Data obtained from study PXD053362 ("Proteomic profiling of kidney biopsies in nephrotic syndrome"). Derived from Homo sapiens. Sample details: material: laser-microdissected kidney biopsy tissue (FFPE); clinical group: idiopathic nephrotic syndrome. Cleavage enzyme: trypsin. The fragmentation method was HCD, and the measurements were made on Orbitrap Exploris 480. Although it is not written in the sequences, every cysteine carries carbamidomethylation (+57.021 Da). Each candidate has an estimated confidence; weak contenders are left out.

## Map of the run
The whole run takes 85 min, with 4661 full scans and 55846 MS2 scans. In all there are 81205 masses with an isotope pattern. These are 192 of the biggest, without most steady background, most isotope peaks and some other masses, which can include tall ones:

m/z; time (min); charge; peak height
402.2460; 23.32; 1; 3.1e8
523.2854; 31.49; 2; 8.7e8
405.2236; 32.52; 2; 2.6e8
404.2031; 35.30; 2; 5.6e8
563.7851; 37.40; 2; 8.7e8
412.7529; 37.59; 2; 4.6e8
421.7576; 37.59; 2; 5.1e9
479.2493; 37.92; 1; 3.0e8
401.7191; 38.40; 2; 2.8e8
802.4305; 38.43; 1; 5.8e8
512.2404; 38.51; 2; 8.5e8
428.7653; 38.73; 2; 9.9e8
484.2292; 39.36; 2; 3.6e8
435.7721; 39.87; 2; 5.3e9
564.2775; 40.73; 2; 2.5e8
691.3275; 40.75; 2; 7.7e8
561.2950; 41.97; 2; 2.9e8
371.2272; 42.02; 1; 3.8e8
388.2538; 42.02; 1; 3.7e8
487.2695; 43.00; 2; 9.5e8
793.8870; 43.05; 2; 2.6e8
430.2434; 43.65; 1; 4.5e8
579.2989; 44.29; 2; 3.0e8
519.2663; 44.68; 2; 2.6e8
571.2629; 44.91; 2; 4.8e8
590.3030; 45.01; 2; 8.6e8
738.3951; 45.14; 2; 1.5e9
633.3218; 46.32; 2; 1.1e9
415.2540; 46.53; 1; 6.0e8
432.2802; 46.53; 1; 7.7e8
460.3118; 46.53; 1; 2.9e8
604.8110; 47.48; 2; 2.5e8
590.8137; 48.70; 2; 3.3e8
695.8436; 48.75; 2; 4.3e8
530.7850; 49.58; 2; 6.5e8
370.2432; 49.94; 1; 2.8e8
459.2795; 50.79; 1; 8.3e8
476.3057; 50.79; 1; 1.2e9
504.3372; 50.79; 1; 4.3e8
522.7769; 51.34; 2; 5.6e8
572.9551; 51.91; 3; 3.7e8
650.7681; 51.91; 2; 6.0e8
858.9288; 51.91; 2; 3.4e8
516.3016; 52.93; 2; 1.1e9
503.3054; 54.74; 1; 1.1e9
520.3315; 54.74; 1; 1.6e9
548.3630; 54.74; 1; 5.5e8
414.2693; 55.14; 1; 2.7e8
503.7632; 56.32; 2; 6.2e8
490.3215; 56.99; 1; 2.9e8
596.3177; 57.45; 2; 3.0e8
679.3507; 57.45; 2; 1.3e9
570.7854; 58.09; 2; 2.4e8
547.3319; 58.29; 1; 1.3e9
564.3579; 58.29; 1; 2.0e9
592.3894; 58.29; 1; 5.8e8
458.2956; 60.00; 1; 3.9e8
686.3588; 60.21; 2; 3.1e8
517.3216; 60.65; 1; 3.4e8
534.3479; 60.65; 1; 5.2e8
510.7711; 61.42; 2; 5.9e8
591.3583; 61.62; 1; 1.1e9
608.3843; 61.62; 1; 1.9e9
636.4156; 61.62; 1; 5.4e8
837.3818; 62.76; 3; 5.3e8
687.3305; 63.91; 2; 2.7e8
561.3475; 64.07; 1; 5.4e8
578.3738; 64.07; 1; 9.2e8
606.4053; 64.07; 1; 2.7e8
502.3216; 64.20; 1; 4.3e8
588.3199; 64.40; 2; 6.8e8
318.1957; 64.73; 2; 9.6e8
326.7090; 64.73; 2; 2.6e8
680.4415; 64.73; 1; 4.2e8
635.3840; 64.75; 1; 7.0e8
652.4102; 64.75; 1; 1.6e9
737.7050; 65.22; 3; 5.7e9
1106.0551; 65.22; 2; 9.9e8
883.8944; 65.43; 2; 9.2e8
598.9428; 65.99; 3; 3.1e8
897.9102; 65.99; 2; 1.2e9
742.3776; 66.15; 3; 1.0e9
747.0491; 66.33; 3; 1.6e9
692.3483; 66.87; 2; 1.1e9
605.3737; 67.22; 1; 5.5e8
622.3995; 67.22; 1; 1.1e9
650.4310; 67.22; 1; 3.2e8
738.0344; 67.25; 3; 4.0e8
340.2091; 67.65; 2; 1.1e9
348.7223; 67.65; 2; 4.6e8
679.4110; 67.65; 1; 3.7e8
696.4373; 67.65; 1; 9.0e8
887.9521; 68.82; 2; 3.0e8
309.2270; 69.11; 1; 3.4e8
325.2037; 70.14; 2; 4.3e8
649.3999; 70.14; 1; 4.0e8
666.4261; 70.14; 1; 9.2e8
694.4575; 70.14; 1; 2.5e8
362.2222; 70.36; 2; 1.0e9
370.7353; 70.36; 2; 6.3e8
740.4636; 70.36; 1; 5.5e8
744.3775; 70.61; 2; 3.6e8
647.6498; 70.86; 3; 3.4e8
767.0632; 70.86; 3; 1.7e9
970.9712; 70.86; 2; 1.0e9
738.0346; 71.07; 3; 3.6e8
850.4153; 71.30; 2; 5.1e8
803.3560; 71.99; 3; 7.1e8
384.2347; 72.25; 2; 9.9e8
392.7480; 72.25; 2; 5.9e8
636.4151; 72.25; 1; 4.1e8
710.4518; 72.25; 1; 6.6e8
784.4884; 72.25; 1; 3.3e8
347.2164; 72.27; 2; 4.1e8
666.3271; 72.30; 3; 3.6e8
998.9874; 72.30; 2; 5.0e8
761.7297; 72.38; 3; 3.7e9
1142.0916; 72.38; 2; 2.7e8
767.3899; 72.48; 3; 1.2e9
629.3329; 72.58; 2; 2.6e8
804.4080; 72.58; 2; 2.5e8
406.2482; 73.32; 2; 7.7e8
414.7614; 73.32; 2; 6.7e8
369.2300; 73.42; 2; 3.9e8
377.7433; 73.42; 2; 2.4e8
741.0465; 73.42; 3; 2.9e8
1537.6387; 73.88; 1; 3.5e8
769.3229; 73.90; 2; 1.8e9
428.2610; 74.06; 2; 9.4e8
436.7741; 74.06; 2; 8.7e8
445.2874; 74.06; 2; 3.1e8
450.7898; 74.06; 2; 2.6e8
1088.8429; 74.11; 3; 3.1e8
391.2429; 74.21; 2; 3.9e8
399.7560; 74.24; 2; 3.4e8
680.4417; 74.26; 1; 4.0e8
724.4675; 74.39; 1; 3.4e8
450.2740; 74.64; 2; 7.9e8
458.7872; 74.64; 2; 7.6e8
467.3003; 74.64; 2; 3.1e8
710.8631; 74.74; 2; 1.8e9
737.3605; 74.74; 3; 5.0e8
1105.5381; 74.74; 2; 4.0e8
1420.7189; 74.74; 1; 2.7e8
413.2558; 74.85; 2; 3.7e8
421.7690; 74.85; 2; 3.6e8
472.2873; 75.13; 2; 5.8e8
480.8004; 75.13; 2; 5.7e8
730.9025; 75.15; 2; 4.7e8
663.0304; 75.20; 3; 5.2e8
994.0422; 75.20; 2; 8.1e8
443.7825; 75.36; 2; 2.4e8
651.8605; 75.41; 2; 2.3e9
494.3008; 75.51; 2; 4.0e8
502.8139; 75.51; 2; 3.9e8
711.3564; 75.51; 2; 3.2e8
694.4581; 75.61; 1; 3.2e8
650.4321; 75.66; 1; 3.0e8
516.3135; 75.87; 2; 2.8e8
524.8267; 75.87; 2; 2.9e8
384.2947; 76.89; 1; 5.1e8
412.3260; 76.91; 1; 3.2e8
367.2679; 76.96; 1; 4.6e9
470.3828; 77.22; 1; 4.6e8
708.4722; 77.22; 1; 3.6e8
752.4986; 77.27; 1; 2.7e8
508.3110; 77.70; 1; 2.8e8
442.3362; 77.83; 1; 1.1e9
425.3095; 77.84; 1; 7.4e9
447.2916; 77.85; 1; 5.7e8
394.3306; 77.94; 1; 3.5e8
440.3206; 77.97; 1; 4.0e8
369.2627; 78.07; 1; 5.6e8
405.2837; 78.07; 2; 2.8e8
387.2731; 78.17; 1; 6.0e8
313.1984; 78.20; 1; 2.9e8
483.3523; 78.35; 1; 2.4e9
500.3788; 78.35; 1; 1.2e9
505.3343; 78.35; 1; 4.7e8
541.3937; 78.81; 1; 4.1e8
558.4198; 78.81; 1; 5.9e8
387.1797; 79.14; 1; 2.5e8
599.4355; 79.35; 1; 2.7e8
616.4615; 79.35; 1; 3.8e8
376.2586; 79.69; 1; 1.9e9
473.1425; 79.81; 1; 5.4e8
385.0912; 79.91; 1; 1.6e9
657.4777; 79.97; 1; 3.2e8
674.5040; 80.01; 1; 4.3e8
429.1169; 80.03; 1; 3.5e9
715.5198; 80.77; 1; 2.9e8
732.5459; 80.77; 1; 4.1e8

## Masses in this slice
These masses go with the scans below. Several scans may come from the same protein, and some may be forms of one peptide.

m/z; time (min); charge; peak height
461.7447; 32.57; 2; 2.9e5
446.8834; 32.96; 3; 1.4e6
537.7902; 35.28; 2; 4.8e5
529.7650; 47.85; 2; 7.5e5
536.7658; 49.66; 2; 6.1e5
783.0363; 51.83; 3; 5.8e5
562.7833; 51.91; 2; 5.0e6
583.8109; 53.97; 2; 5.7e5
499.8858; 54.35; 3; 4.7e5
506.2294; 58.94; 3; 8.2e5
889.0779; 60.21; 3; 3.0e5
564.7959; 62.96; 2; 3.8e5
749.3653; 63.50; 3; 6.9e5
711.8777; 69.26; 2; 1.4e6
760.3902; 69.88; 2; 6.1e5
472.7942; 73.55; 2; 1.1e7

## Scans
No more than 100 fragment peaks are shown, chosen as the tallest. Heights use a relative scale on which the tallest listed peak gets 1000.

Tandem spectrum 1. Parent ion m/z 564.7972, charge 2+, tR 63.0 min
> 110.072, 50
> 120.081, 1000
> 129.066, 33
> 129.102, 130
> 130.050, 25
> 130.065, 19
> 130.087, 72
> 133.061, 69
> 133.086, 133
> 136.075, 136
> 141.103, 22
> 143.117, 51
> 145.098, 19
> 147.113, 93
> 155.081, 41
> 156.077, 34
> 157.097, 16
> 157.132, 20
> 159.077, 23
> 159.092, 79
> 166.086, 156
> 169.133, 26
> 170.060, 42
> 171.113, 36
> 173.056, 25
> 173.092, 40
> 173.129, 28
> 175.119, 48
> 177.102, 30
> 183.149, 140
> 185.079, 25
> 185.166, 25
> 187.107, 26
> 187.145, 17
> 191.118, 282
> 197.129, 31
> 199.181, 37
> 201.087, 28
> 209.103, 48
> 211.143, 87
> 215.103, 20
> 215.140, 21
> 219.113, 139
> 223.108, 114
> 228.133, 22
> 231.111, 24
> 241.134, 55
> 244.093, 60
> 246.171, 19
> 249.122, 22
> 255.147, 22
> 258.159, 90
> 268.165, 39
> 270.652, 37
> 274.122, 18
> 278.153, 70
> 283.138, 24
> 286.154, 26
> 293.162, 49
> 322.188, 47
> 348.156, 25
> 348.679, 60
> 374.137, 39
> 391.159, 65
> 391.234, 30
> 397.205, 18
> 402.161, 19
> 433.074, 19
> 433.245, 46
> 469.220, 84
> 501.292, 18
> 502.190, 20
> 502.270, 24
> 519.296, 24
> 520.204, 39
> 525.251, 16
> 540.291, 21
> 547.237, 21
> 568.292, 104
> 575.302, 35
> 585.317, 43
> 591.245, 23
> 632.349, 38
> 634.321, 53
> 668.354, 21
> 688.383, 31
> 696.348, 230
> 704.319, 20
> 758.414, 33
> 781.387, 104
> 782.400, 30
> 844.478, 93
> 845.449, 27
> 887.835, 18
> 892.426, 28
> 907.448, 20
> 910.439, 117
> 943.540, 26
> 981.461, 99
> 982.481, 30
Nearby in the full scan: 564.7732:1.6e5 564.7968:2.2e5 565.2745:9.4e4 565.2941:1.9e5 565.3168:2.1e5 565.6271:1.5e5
Matches: {"AHLM[Oxidation]VQPLGF": "very strong"}
Source protein: S-methylmethionine--homocysteine S-methyltransferase BHMT2 (BHMT2, Q9H2M3)
What each peak is: y1 +F (166.09), y2 +G (223.11), y4 +PL (433.25), b2 +AH (209.10), b3 +L (322.19), b4 +M[Oxidation] (469.22), b5 +V (568.29), b6 +Q (696.35), b6(2+) (348.68), b7(2+) +P (397.21), b6-CH4SO (632.35), a6 (668.35), internal-PLG (268.17), Imm-H (110.07), Imm-F (120.08)

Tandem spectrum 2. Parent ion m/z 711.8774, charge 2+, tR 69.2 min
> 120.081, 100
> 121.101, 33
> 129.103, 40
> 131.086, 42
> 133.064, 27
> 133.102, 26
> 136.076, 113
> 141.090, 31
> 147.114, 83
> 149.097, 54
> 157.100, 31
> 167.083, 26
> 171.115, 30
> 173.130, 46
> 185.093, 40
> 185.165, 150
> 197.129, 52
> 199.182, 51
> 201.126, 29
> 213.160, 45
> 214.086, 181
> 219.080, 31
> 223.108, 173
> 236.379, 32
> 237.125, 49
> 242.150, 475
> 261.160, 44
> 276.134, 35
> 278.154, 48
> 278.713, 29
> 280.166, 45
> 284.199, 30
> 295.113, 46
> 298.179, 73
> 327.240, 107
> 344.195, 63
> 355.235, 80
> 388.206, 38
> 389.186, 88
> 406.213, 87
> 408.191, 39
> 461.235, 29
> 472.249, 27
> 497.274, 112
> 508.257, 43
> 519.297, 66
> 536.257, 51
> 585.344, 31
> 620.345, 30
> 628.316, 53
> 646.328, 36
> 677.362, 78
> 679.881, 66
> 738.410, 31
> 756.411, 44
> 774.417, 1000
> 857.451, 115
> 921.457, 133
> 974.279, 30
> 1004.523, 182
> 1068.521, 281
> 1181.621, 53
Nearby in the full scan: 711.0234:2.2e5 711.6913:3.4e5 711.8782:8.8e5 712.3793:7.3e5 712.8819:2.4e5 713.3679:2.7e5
Matches: {"AGLIFM[Oxidation]PGTIQMK": "very strong"}
Source protein: Acyl-coenzyme A synthetase ACSM2B, mitochondrial (ACSM2B, Q68CK6) (or a close relative)
What each peak is: y1 +K (147.11), y2 +M (278.15), y3 +Q (406.21), y4 +I (519.30), y5 +T (620.35), y6 +G (677.36), y7 +P (774.42), y8 +M[Oxidation] (921.46), y8(2+) (461.24), y9 +F (1068.52), y10 +I (1181.62), b3 +AGL (242.15), b4 +I (355.24), y1-H2O (129.10), y3-H2O (388.21), y3-NH3 (389.19), y7-H2O (756.41), y8-CH4SO (857.45), y9-CH4SO (1004.52), b6-CH4SO (585.34), a4 (327.24), precursor-CH4SO(2+) (679.88), internal-IF (261.16), internal-GLI (284.20), internal-FM[Oxidation] (295.11), internal-PGTIQ (497.27), internal-PGTIQM (628.32), Imm-F (120.08)

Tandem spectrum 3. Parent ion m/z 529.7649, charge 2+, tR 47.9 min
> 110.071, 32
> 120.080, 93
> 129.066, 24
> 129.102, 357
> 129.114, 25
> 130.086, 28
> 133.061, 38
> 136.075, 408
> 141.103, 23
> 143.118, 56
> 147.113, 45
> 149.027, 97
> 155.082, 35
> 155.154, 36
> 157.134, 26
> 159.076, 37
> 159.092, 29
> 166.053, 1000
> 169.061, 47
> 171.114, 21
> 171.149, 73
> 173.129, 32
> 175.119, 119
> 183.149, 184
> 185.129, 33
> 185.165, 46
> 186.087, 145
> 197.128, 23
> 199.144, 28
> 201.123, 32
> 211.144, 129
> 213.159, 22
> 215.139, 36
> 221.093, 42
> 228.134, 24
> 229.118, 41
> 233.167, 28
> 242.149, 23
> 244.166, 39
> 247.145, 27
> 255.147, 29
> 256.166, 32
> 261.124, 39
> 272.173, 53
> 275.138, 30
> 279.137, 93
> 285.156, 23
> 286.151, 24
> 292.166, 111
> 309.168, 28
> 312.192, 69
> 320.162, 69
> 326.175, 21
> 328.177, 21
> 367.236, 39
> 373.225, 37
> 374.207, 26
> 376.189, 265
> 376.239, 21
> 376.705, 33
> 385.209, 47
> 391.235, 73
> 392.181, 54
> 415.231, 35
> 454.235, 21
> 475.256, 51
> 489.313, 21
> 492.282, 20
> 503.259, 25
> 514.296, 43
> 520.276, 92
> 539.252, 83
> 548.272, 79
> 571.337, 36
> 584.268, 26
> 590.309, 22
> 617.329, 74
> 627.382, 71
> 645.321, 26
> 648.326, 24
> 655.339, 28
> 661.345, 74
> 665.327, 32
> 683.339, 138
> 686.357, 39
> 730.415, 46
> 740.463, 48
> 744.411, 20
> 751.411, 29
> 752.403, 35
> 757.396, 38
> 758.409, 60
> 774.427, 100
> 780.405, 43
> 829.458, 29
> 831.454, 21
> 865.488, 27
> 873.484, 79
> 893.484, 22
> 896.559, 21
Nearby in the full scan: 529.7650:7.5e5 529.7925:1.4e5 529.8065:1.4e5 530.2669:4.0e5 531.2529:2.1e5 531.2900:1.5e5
Matches: {"YKVEYPIM[Oxidation]": "very strong"}
Source protein: Glutathione S-transferase 3, mitochondrial (MGST3, O14880)
What each peak is: y1 +M[Oxidation] (166.05), y2 +I (279.14), y3 +P (376.19), y4 +Y (539.25), b2 +YK (292.17), b3 +V (391.24), b4 +E (520.28), b5 +Y (683.34), b7 +PI (893.48), y2-CH4SO (215.14), y2-H2O (261.12), y3-CH4SO (312.19), y4-CH4SO (475.26), b2-NH3 (275.14), b3-H2O (373.23), b3-NH3 (374.21), b5-H2O (665.33), a4 (492.28), internal-VEY (392.18), Imm-Y (136.08)

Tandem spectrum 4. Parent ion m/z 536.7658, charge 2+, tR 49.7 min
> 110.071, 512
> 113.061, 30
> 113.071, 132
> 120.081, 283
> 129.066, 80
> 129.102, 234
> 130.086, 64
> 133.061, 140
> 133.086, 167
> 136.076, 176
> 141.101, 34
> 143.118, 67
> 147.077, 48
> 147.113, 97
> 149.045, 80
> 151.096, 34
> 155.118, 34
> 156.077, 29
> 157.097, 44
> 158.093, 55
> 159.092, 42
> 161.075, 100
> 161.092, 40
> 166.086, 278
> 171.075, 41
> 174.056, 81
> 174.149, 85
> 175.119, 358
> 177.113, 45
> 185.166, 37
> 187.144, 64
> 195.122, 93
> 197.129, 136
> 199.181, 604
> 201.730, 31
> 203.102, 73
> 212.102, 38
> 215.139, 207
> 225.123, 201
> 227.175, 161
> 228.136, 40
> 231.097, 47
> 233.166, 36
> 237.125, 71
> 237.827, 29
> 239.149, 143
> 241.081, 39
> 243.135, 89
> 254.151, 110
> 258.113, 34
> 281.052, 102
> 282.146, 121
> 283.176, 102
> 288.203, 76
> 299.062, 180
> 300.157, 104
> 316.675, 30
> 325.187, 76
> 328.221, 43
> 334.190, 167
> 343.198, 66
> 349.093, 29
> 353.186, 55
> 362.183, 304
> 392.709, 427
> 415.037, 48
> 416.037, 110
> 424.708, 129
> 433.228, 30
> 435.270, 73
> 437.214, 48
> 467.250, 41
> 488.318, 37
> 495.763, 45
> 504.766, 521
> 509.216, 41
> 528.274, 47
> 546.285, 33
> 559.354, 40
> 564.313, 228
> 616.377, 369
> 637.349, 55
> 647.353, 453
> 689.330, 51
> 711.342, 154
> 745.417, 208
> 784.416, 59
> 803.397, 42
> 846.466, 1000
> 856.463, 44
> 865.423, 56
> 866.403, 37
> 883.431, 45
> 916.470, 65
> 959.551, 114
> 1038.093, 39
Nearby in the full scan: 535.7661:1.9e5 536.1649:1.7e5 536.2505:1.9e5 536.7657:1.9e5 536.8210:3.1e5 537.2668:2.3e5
Matches: {"[Gln->pyro-Glu]-QLHM[Oxidation]EFLR": "very strong"}
Source protein: S-methylmethionine--homocysteine S-methyltransferase BHMT2 (BHMT2, Q9H2M3)
What each peak is: y1 +R (175.12), y2 +L (288.20), y3 +F (435.27), y4 +E (564.31), y5 +M[Oxidation] (711.34), y6(2+) +H (424.71), b2 +[Gln->pyro-Glu]-QL (225.12), b3 +H (362.18), b4 +M[Oxidation] (509.22), y1-NH3 (158.09), y5-CH4SO (647.35), y6-CH4SO(2+) (392.71), a2 (197.13), a3 (334.19), precursor-CH4SO(2+) (504.77), Imm-H (110.07), Imm-F (120.08)

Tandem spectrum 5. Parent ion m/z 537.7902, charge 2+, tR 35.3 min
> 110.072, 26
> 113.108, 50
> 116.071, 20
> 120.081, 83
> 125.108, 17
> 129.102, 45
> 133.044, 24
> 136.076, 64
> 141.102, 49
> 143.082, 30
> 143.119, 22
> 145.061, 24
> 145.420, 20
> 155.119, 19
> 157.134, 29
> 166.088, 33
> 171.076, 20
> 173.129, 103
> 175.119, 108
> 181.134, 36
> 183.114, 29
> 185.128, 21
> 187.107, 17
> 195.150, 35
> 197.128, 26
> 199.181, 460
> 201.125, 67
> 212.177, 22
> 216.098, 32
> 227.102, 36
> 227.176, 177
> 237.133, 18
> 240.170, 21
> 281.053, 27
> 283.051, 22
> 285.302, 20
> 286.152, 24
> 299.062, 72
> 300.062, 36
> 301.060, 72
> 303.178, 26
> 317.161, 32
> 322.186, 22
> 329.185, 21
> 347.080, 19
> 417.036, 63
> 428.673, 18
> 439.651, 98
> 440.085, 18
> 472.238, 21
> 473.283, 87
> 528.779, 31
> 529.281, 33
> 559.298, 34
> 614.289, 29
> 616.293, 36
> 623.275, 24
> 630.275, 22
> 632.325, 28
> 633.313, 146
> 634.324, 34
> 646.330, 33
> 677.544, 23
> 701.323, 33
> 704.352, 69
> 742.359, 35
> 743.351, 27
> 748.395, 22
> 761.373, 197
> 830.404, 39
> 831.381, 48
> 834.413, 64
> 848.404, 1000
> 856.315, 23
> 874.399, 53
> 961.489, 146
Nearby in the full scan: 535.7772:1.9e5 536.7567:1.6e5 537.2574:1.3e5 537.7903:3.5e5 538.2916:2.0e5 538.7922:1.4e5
Matches: {"ILSGACGLQR": "very strong"}
Source protein: Acyl-coenzyme A synthetase ACSM2B, mitochondrial (ACSM2B, Q68CK6)
What each peak is: y1 +R (175.12), y2 +Q (303.18), y4 +GL (473.28), y5 +C (633.31), y5(2+) (317.16), y6 +A (704.35), y7 +G (761.37), y8 +S (848.40), y9 +L (961.49), b2 +IL (227.18), y2-NH3 (286.15), y5-NH3 (616.29), y8-NH3 (831.38), y9-H2O(2+) (472.24), a2 (199.18), precursor-NH3(2+) (529.28), internal-SG (145.06), internal-LS-CO (173.13), internal-LS-H2O (183.11), internal-LS (201.13), internal-SGA (216.10), internal-LSGA (329.19), Imm-C(cam) (133.04)

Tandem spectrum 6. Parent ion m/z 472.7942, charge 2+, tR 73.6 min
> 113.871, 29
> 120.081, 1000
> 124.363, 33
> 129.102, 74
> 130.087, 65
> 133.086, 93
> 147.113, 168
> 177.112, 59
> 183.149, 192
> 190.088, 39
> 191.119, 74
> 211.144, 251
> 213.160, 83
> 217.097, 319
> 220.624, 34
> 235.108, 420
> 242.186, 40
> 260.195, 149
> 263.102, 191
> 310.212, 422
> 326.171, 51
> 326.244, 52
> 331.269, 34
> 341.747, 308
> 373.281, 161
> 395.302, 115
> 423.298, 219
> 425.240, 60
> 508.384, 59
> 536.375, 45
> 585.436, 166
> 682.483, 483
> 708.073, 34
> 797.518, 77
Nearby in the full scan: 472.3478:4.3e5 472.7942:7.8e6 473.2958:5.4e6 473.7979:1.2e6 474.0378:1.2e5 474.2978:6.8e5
Matches: {"FDPLVILK": "very strong"}
Source protein: Acyl-coenzyme A synthetase ACSM2B, mitochondrial (ACSM2B, Q68CK6) (or a close relative)
What each peak is: y1 +K (147.11), y2 +L (260.20), y3 +I (373.28), y5 +LV (585.44), y6 +P (682.48), y6(2+) (341.75), y7 +D (797.52), b2 +FD (263.10), y1-H2O (129.10), y1-NH3 (130.09), y2-H2O (242.19), a2 (235.11), internal-PL-CO (183.15), internal-PL (211.14), internal-LV (213.16), internal-PLV (310.21), internal-DPL (326.17), internal-LVI (326.24), internal-PLVI (423.30), internal-DPLV (425.24), Imm-F (120.08)

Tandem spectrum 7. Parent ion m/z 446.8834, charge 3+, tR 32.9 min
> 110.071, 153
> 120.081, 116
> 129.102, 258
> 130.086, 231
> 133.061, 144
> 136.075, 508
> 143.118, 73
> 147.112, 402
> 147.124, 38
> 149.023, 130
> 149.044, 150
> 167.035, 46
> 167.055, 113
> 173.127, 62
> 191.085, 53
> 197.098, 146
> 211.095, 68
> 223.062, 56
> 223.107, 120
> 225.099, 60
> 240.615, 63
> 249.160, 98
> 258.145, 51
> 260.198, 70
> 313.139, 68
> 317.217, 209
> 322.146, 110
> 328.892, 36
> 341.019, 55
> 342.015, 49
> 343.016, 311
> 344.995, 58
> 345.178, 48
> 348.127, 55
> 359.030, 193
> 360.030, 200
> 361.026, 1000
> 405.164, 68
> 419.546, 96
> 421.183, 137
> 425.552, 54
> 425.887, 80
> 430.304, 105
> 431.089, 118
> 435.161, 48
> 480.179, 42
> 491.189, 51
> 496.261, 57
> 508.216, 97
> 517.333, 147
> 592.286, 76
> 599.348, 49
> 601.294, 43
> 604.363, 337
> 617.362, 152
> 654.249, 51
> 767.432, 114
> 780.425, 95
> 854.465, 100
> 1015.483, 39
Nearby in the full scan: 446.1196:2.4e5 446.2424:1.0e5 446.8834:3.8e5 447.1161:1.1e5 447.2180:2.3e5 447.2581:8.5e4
Matches: {"M[Oxidation]AEHSYSSLGLK": "very strong"}
Source protein: Acyl-coenzyme A synthetase ACSM2B, mitochondrial (ACSM2B, Q68CK6) (or a close relative)
What each peak is: y1 +K (147.11), y2 +L (260.20), y3 +G (317.22), y4 +L (430.30), y5 +S (517.33), y6 +S (604.36), y7 +Y (767.43), y8 +S (854.47), y9(2+) +H (496.26), b3 +M[Oxidation]AE (348.13), y1-H2O (129.10), y1-NH3 (130.09), b4-CH4SO (421.18), b5-CH4SO (508.22), a2 (191.09), precursor-CH4SO(3+) (425.55), internal-SLG (258.15), internal-SSLG (345.18), Imm-H (110.07), Imm-Y (136.08), precursor-CH4SO(3+) iso1 (425.89)

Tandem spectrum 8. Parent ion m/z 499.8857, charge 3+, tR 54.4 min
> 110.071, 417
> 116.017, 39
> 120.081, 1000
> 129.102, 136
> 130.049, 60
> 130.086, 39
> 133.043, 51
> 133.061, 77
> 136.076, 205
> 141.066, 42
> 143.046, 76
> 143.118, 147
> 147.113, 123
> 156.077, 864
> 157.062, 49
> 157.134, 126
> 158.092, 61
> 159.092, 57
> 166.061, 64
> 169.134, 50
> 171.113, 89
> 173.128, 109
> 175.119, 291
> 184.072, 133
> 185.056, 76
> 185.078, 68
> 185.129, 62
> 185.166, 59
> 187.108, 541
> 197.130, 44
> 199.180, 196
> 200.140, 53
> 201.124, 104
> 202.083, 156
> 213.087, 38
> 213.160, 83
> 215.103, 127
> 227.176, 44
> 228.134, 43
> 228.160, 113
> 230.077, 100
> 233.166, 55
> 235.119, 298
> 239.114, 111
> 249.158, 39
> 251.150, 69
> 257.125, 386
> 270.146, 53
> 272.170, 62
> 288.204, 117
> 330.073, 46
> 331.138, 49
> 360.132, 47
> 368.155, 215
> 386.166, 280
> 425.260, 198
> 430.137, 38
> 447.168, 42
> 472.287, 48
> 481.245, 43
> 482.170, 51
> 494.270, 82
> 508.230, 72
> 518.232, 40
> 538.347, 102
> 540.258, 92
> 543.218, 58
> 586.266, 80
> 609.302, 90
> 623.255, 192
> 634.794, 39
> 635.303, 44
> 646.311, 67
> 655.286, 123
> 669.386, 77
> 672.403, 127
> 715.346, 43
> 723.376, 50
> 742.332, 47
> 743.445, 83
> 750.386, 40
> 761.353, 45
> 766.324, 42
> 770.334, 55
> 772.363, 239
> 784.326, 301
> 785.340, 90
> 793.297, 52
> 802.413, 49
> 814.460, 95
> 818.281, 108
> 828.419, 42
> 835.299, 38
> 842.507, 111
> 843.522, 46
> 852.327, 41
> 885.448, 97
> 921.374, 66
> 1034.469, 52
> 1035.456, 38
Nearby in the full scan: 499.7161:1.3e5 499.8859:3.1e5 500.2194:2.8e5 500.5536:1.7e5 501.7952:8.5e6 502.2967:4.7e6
Matches: {"NDPHLCDFIETH": "very strong"}
Source protein: Ferritin heavy chain (FTH1, P02794)
What each peak is: y1 +H (156.08), y2 +T (257.13), y3 +E (386.17), y5 +FI (646.31), y6 +D (761.35), y7 +C (921.37), y8 +L (1034.47), y9(2+) +H (586.27), y10(2+) +P (634.79), b2 +ND (230.08), b7 (852.33), y2-H2O (239.11), y3-H2O (368.16), y4-H2O (481.25), b4-NH3 (447.17), b7-NH3 (835.30), a2 (202.08), internal-PHLC (508.23), internal-PHLCDF (770.33), Imm-H (110.07), Imm-F (120.08), Imm-C(cam) (133.04)

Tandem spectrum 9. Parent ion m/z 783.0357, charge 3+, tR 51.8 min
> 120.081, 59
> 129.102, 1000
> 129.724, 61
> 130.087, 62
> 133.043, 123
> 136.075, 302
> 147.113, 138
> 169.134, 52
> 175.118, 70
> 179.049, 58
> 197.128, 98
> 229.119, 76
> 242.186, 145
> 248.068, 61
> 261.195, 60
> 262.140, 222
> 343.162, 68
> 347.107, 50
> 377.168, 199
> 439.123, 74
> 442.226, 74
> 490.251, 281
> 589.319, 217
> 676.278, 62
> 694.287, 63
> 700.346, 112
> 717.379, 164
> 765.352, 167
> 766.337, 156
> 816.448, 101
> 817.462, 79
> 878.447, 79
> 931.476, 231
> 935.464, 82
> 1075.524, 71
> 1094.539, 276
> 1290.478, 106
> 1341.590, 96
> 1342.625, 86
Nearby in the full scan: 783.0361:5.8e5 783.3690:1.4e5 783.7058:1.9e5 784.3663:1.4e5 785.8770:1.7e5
Matches: {"IKPGYM[Oxidation]GTAASCYDVQVIDDK": "very strong"}
Source protein: Acyl-coenzyme A synthetase ACSM2B, mitochondrial (ACSM2B, Q68CK6)
What each peak is: y1 +K (147.11), y2 +D (262.14), y3 +D (377.17), y4 +I (490.25), y5 +V (589.32), y6 +Q (717.38), y7 +V (816.45), y8 +D (931.48), y9 +Y (1094.54), y11 +SC (1341.59), b2 +IK (242.19), b9 (935.46), b14(2+) (766.34), y1-H2O (129.10), y1-NH3 (130.09), y6-NH3 (700.35), b11-H2O (1075.52), internal-ID (229.12), internal-SC (248.07), internal-DVQ (343.16), Imm-C(cam) (133.04), Imm-Y (136.08)

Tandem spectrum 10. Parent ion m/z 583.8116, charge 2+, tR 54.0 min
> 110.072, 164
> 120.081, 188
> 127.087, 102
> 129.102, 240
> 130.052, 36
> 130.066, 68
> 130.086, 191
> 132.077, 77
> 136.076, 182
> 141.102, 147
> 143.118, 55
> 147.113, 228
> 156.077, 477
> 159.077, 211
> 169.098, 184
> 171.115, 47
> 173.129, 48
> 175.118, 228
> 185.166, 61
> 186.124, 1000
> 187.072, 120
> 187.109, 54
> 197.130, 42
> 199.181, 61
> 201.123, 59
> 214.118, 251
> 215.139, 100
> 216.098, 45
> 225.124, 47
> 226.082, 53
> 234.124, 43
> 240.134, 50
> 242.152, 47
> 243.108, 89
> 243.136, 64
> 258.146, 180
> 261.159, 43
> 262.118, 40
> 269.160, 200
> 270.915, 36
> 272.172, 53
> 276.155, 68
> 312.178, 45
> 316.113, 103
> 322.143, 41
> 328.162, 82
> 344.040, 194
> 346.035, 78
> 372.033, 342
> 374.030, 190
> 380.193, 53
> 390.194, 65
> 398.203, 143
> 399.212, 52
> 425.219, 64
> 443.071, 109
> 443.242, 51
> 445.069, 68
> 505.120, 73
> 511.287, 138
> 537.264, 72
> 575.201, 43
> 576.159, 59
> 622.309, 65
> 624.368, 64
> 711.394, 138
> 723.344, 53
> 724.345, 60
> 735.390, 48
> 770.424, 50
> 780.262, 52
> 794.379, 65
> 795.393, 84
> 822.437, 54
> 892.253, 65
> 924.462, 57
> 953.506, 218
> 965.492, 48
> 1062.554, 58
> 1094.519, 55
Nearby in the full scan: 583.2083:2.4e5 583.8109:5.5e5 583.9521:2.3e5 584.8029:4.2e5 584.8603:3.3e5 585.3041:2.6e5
Matches: {"NVNQSLLELH": "very strong"}
Source protein: Ferritin heavy chain (FTH1, P02794) (or a close relative)
What each peak is: y1 +H (156.08), y2 +L (269.16), y3 +E (398.20), y4 +L (511.29), y5 +L (624.37), y6 +S (711.39), y8 +NQ (953.51), b2 +NV (214.12), b3 +N (328.16), y3-H2O (380.19), y7-NH3 (822.44), a2 (186.12), Imm-H (110.07)

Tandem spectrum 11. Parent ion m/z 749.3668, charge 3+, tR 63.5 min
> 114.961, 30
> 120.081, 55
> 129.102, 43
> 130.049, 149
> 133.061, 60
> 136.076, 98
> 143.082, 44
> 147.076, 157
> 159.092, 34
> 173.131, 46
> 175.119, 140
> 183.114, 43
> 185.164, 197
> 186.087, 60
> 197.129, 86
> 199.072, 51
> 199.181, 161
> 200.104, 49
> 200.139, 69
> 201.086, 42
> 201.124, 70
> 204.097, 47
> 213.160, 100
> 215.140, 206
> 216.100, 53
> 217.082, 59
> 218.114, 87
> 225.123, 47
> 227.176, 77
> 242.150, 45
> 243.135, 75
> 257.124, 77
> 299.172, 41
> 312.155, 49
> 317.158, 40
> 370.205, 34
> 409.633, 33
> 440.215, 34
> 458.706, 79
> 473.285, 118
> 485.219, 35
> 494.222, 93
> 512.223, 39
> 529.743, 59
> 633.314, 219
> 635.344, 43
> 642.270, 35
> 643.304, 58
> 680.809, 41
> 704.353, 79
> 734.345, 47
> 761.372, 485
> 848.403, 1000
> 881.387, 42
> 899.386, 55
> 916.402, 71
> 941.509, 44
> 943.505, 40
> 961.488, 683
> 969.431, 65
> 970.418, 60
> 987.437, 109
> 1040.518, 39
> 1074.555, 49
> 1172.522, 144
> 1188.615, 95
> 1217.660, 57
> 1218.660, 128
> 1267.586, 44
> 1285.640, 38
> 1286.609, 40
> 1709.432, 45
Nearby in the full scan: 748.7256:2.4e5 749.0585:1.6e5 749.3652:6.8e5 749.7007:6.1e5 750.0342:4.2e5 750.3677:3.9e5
Compared with scan 5, this peptide measures about 1171.51 Da heavier. The peaks in common include scan 5's y1, y4, y5, y5(2+), y6, y7, y8 and y9.
Matches: {"ELSENSQQAANILSGACGLQR": "very strong"}
Source protein: Acyl-coenzyme A synthetase ACSM2B, mitochondrial (ACSM2B, Q68CK6)
What each peak is: y1 +R (175.12), y4 +GLQ (473.29), y5 +C (633.31), y5(2+) (317.16), y6 +A (704.35), y7 +G (761.37), y8 +S (848.40), y9 +L (961.49), y11 +NI (1188.62), b2 +EL (243.14), b8 (916.40), b9 +A (987.44), b11 +AN (1172.52), b2-H2O (225.12), b3-H2O (312.16), b6-H2O (642.27), b8-NH3 (899.39), b9-H2O (969.43), b9-NH3 (970.42), b12-H2O (1267.59), a2 (215.14), internal-AA (143.08), internal-LS-H2O (183.11), internal-AN (186.09), internal-SE-H2O (199.07), internal-IL-CO (199.18), internal-QA (200.10), internal-LS (201.12), internal-SQ (216.10), internal-SE (217.08), internal-IL (227.18), internal-LQ (242.15), internal-QQ (257.12), internal-ANI (299.17)

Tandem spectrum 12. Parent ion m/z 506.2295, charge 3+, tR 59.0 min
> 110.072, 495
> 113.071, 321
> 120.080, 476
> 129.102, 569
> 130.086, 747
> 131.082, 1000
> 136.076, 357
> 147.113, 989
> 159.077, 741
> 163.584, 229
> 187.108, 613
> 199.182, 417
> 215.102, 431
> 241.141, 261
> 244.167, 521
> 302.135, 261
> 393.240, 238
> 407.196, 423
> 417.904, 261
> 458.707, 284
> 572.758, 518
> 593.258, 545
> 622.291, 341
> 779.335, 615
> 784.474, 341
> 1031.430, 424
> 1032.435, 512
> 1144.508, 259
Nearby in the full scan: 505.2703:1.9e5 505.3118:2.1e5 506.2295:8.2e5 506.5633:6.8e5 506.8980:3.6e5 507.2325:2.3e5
Matches: {"ASDVLDHWADMEK": "very strong"}
Source protein: Acyl-coenzyme A synthetase ACSM2B, mitochondrial (ACSM2B, Q68CK6) (or a close relative)
What each peak is: y1 +K (147.11), y3 +ME (407.20), y5 +AD (593.26), y6 +W (779.34), y7(2+) +H (458.71), y8 +D (1031.43), y9 +L (1144.51), y9(2+) (572.76), y10(2+) +V (622.29), b2 +AS (159.08), y1-H2O (129.10), y1-NH3 (130.09), a2 (131.08), internal-DV-CO (187.11), internal-DV (215.10), internal-SDV (302.14), Imm-H (110.07), y8 iso1 (1032.44)

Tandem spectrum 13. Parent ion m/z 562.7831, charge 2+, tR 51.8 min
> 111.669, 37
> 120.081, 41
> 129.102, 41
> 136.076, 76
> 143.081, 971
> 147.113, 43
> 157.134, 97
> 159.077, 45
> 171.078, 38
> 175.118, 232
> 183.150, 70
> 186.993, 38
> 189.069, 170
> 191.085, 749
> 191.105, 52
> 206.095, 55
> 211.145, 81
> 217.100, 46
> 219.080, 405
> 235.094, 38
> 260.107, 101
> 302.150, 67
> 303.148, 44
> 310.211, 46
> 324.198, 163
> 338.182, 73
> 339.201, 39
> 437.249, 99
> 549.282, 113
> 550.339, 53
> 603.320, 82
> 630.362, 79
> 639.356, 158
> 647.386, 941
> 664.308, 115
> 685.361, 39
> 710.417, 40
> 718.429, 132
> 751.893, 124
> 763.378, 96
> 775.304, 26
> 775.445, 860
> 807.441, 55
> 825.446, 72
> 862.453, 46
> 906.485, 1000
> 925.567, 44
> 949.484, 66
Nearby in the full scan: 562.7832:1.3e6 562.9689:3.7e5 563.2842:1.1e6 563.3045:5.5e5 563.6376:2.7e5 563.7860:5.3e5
Matches: {"SMMGAPIVYR": "very strong"}
Source protein: Acyl-coenzyme A synthetase ACSM2B, mitochondrial (ACSM2B, Q68CK6) (or a close relative)
What each peak is: y1 +R (175.12), y2 +Y (338.18), y3 +V (437.25), y4 +I (550.34), y5 +P (647.39), y5(2+) (324.20), y6 +A (718.43), y7 +G (775.45), y8 +M (906.49), b2 +SM (219.08), y5-NH3 (630.36), a2 (191.09), internal-PI-CO (183.15), internal-MG (189.07), internal-PI (211.15), internal-MGA (260.11), internal-PIV (310.21), internal-GAPI (339.20), Imm-Y (136.08)

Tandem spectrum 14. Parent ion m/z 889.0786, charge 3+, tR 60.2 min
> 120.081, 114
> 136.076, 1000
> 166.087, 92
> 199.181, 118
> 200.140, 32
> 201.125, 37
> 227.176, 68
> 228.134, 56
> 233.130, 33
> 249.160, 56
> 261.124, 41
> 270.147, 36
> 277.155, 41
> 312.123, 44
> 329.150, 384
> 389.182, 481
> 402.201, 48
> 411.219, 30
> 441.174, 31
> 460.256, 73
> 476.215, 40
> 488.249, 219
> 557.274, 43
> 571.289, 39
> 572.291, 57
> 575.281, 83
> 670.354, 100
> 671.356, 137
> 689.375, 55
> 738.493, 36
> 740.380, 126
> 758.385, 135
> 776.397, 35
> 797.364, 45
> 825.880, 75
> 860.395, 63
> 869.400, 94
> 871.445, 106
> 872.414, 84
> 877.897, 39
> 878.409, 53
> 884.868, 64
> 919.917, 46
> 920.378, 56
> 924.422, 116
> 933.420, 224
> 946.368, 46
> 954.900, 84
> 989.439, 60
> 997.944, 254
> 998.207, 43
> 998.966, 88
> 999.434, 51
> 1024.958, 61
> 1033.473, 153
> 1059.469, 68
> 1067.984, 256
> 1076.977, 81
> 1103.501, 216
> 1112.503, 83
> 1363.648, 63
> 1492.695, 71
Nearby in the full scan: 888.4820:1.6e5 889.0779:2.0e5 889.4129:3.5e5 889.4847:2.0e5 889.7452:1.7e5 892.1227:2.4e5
Matches: {"LLNEASTTHHCVETGSQEASAIYF": "very strong"}
Source protein: Acyl-coenzyme A synthetase ACSM2B, mitochondrial (ACSM2B, Q68CK6) (or a close relative)
What each peak is: y1 +F (166.09), y2 +Y (329.15), b2 +LL (227.18), b12 (1363.65), b13 +E (1492.70), b14(2+) +T (797.36), b15(2+) +G (825.88), b16(2+) +S (869.40), b17(2+) +Q (933.42), b18(2+) +E (997.94), b19(2+) +A (1033.47), b20(2+) +S (1076.98), b21(2+) +A (1112.50), b16-H2O(2+) (860.40), b17-H2O(2+) (924.42), b18-NH3(2+) (989.44), b19-NH3(2+) (1024.96), b20-H2O(2+) (1067.98), b21-H2O(2+) (1103.50), a2 (199.18), internal-LN-CO (200.14), internal-LN (228.13), internal-IY-CO (249.16), internal-IY (277.16), Imm-F (120.08), Imm-Y (136.08)

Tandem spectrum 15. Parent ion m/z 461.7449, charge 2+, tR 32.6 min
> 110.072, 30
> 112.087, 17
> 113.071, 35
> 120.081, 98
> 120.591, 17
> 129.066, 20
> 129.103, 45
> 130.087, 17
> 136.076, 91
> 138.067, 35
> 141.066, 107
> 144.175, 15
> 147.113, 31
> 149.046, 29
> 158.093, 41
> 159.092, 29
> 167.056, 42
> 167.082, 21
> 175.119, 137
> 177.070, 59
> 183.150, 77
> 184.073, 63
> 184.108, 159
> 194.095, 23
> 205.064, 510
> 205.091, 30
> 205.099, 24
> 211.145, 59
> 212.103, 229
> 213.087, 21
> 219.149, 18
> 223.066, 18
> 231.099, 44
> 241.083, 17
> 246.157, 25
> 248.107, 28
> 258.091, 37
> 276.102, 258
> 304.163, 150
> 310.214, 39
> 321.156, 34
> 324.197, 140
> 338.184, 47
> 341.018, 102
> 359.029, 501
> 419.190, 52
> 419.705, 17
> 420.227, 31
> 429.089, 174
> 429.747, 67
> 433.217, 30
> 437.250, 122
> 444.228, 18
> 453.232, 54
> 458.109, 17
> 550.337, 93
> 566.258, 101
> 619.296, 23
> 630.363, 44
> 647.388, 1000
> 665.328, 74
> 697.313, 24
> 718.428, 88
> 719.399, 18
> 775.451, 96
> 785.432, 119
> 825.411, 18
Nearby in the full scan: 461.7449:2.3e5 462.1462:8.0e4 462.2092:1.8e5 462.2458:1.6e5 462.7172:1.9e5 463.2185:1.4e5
Compared with scan 13, this peptide measures about 202.08 Da lighter. Shared peaks include scan 13's y1, y2, y3, y4, y5, y5(2+), y6 and y7.
Matches: {"M[Oxidation]GAPIVYR": "very strong"}
Source protein: Acyl-coenzyme A synthetase ACSM2B, mitochondrial (ACSM2B, Q68CK6) (or a close relative)
What each peak is: y1 +R (175.12), y2 +Y (338.18), y3 +V (437.25), y4 +I (550.34), y5 +P (647.39), y5(2+) (324.20), y6 +A (718.43), y7 +G (775.45), b2 +M[Oxidation]G (205.06), b3 +A (276.10), y1-NH3 (158.09), y2-NH3 (321.16), y3-NH3 (420.23), y5-NH3 (630.36), b2-CH4SO (141.07), b3-CH4SO (212.10), b3-H2O (258.09), a2 (177.07), a3 (248.11), precursor-CH4SO(2+) (429.75), precursor-NH3(2+) (453.23), internal-GA (129.07), internal-PI-CO (183.15), internal-PI (211.15), internal-PIV (310.21), Imm-R-NH3 (112.09), Imm-Y (136.08)

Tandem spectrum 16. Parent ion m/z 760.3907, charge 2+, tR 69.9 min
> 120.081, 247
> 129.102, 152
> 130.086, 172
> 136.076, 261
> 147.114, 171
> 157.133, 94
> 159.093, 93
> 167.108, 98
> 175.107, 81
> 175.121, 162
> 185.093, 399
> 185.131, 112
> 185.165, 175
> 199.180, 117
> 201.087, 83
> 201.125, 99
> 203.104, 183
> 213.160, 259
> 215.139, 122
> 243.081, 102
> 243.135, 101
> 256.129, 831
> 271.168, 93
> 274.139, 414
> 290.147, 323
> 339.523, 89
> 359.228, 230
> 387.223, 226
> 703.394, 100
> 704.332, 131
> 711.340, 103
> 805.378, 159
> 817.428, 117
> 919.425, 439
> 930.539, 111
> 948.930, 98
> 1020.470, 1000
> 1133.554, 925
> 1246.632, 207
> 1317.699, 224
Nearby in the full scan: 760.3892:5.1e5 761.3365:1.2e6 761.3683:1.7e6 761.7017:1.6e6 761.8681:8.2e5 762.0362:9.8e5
Matches: {"TTAILTNTWLDDR": "very strong"}
Source protein: Bifunctional epoxide hydrolase 2 (EPHX2, P34913)
What each peak is: y1 +R (175.12), y2 +D (290.15), y5 +WLD (704.33), y6 +T (805.38), y7 +N (919.43), y8 +T (1020.47), y9 +L (1133.55), y10 +I (1246.63), y11 +A (1317.70), b2 +TT (203.10), b3 +A (274.14), b4 +I (387.22), b2-H2O (185.09), b3-H2O (256.13), a2 (175.11), a4 (359.23), internal-LT (215.14), Imm-W (159.09)

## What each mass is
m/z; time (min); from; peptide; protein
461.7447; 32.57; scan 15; M[Oxidation]GAPIVYR; ACSM2B (or a close relative)
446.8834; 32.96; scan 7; M[Oxidation]AEHSYSSLGLK; ACSM2B (or a close relative)
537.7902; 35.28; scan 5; ILSGACGLQR; ACSM2B
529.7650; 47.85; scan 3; YKVEYPIM[Oxidation]; MGST3
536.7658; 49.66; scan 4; [Gln->pyro-Glu]-QLHM[Oxidation]EFLR; BHMT2
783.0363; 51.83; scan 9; IKPGYM[Oxidation]GTAASCYDVQVIDDK; ACSM2B
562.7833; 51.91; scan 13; SMMGAPIVYR; ACSM2B (or a close relative)
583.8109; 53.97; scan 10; NVNQSLLELH; FTH1 (or a close relative)
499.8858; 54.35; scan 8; NDPHLCDFIETH; FTH1
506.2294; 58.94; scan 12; ASDVLDHWADMEK; ACSM2B (or a close relative)
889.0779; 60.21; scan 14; LLNEASTTHHCVETGSQEASAIYF; ACSM2B (or a close relative)
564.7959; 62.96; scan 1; AHLM[Oxidation]VQPLGF; BHMT2
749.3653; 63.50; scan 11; ELSENSQQAANILSGACGLQR; ACSM2B
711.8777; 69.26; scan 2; AGLIFM[Oxidation]PGTIQMK; ACSM2B (or a close relative)
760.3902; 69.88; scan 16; TTAILTNTWLDDR; EPHX2
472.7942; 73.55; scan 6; FDPLVILK; ACSM2B (or a close relative)

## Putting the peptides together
- Scans 1 and 4: 2 peptides of S-methylmethionine--homocysteine S-methyltransferase BHMT2 (BHMT2, Q9H2M3). These scans cover residues 58-65 and 233-242 of its 363 residues.
- Scans 2, 5, 6, 7, 9, 11, 12, 13, 14 and 15: 10 peptides of Acyl-coenzyme A synthetase ACSM2B, mitochondrial (ACSM2B, Q68CK6). These scans cover residues 47-59, 85-105, 129-141, 197-220, 230-241, 291-298, 307-316 and 378-398 of its 577 residues. 7 of the peptides could also come from a close relative.
- Scans 8 and 10: 2 peptides of Ferritin heavy chain (FTH1, P02794). These scans cover residues 110-119 and 126-137 of its 183 residues. 1 of the peptides could also come from a close relative.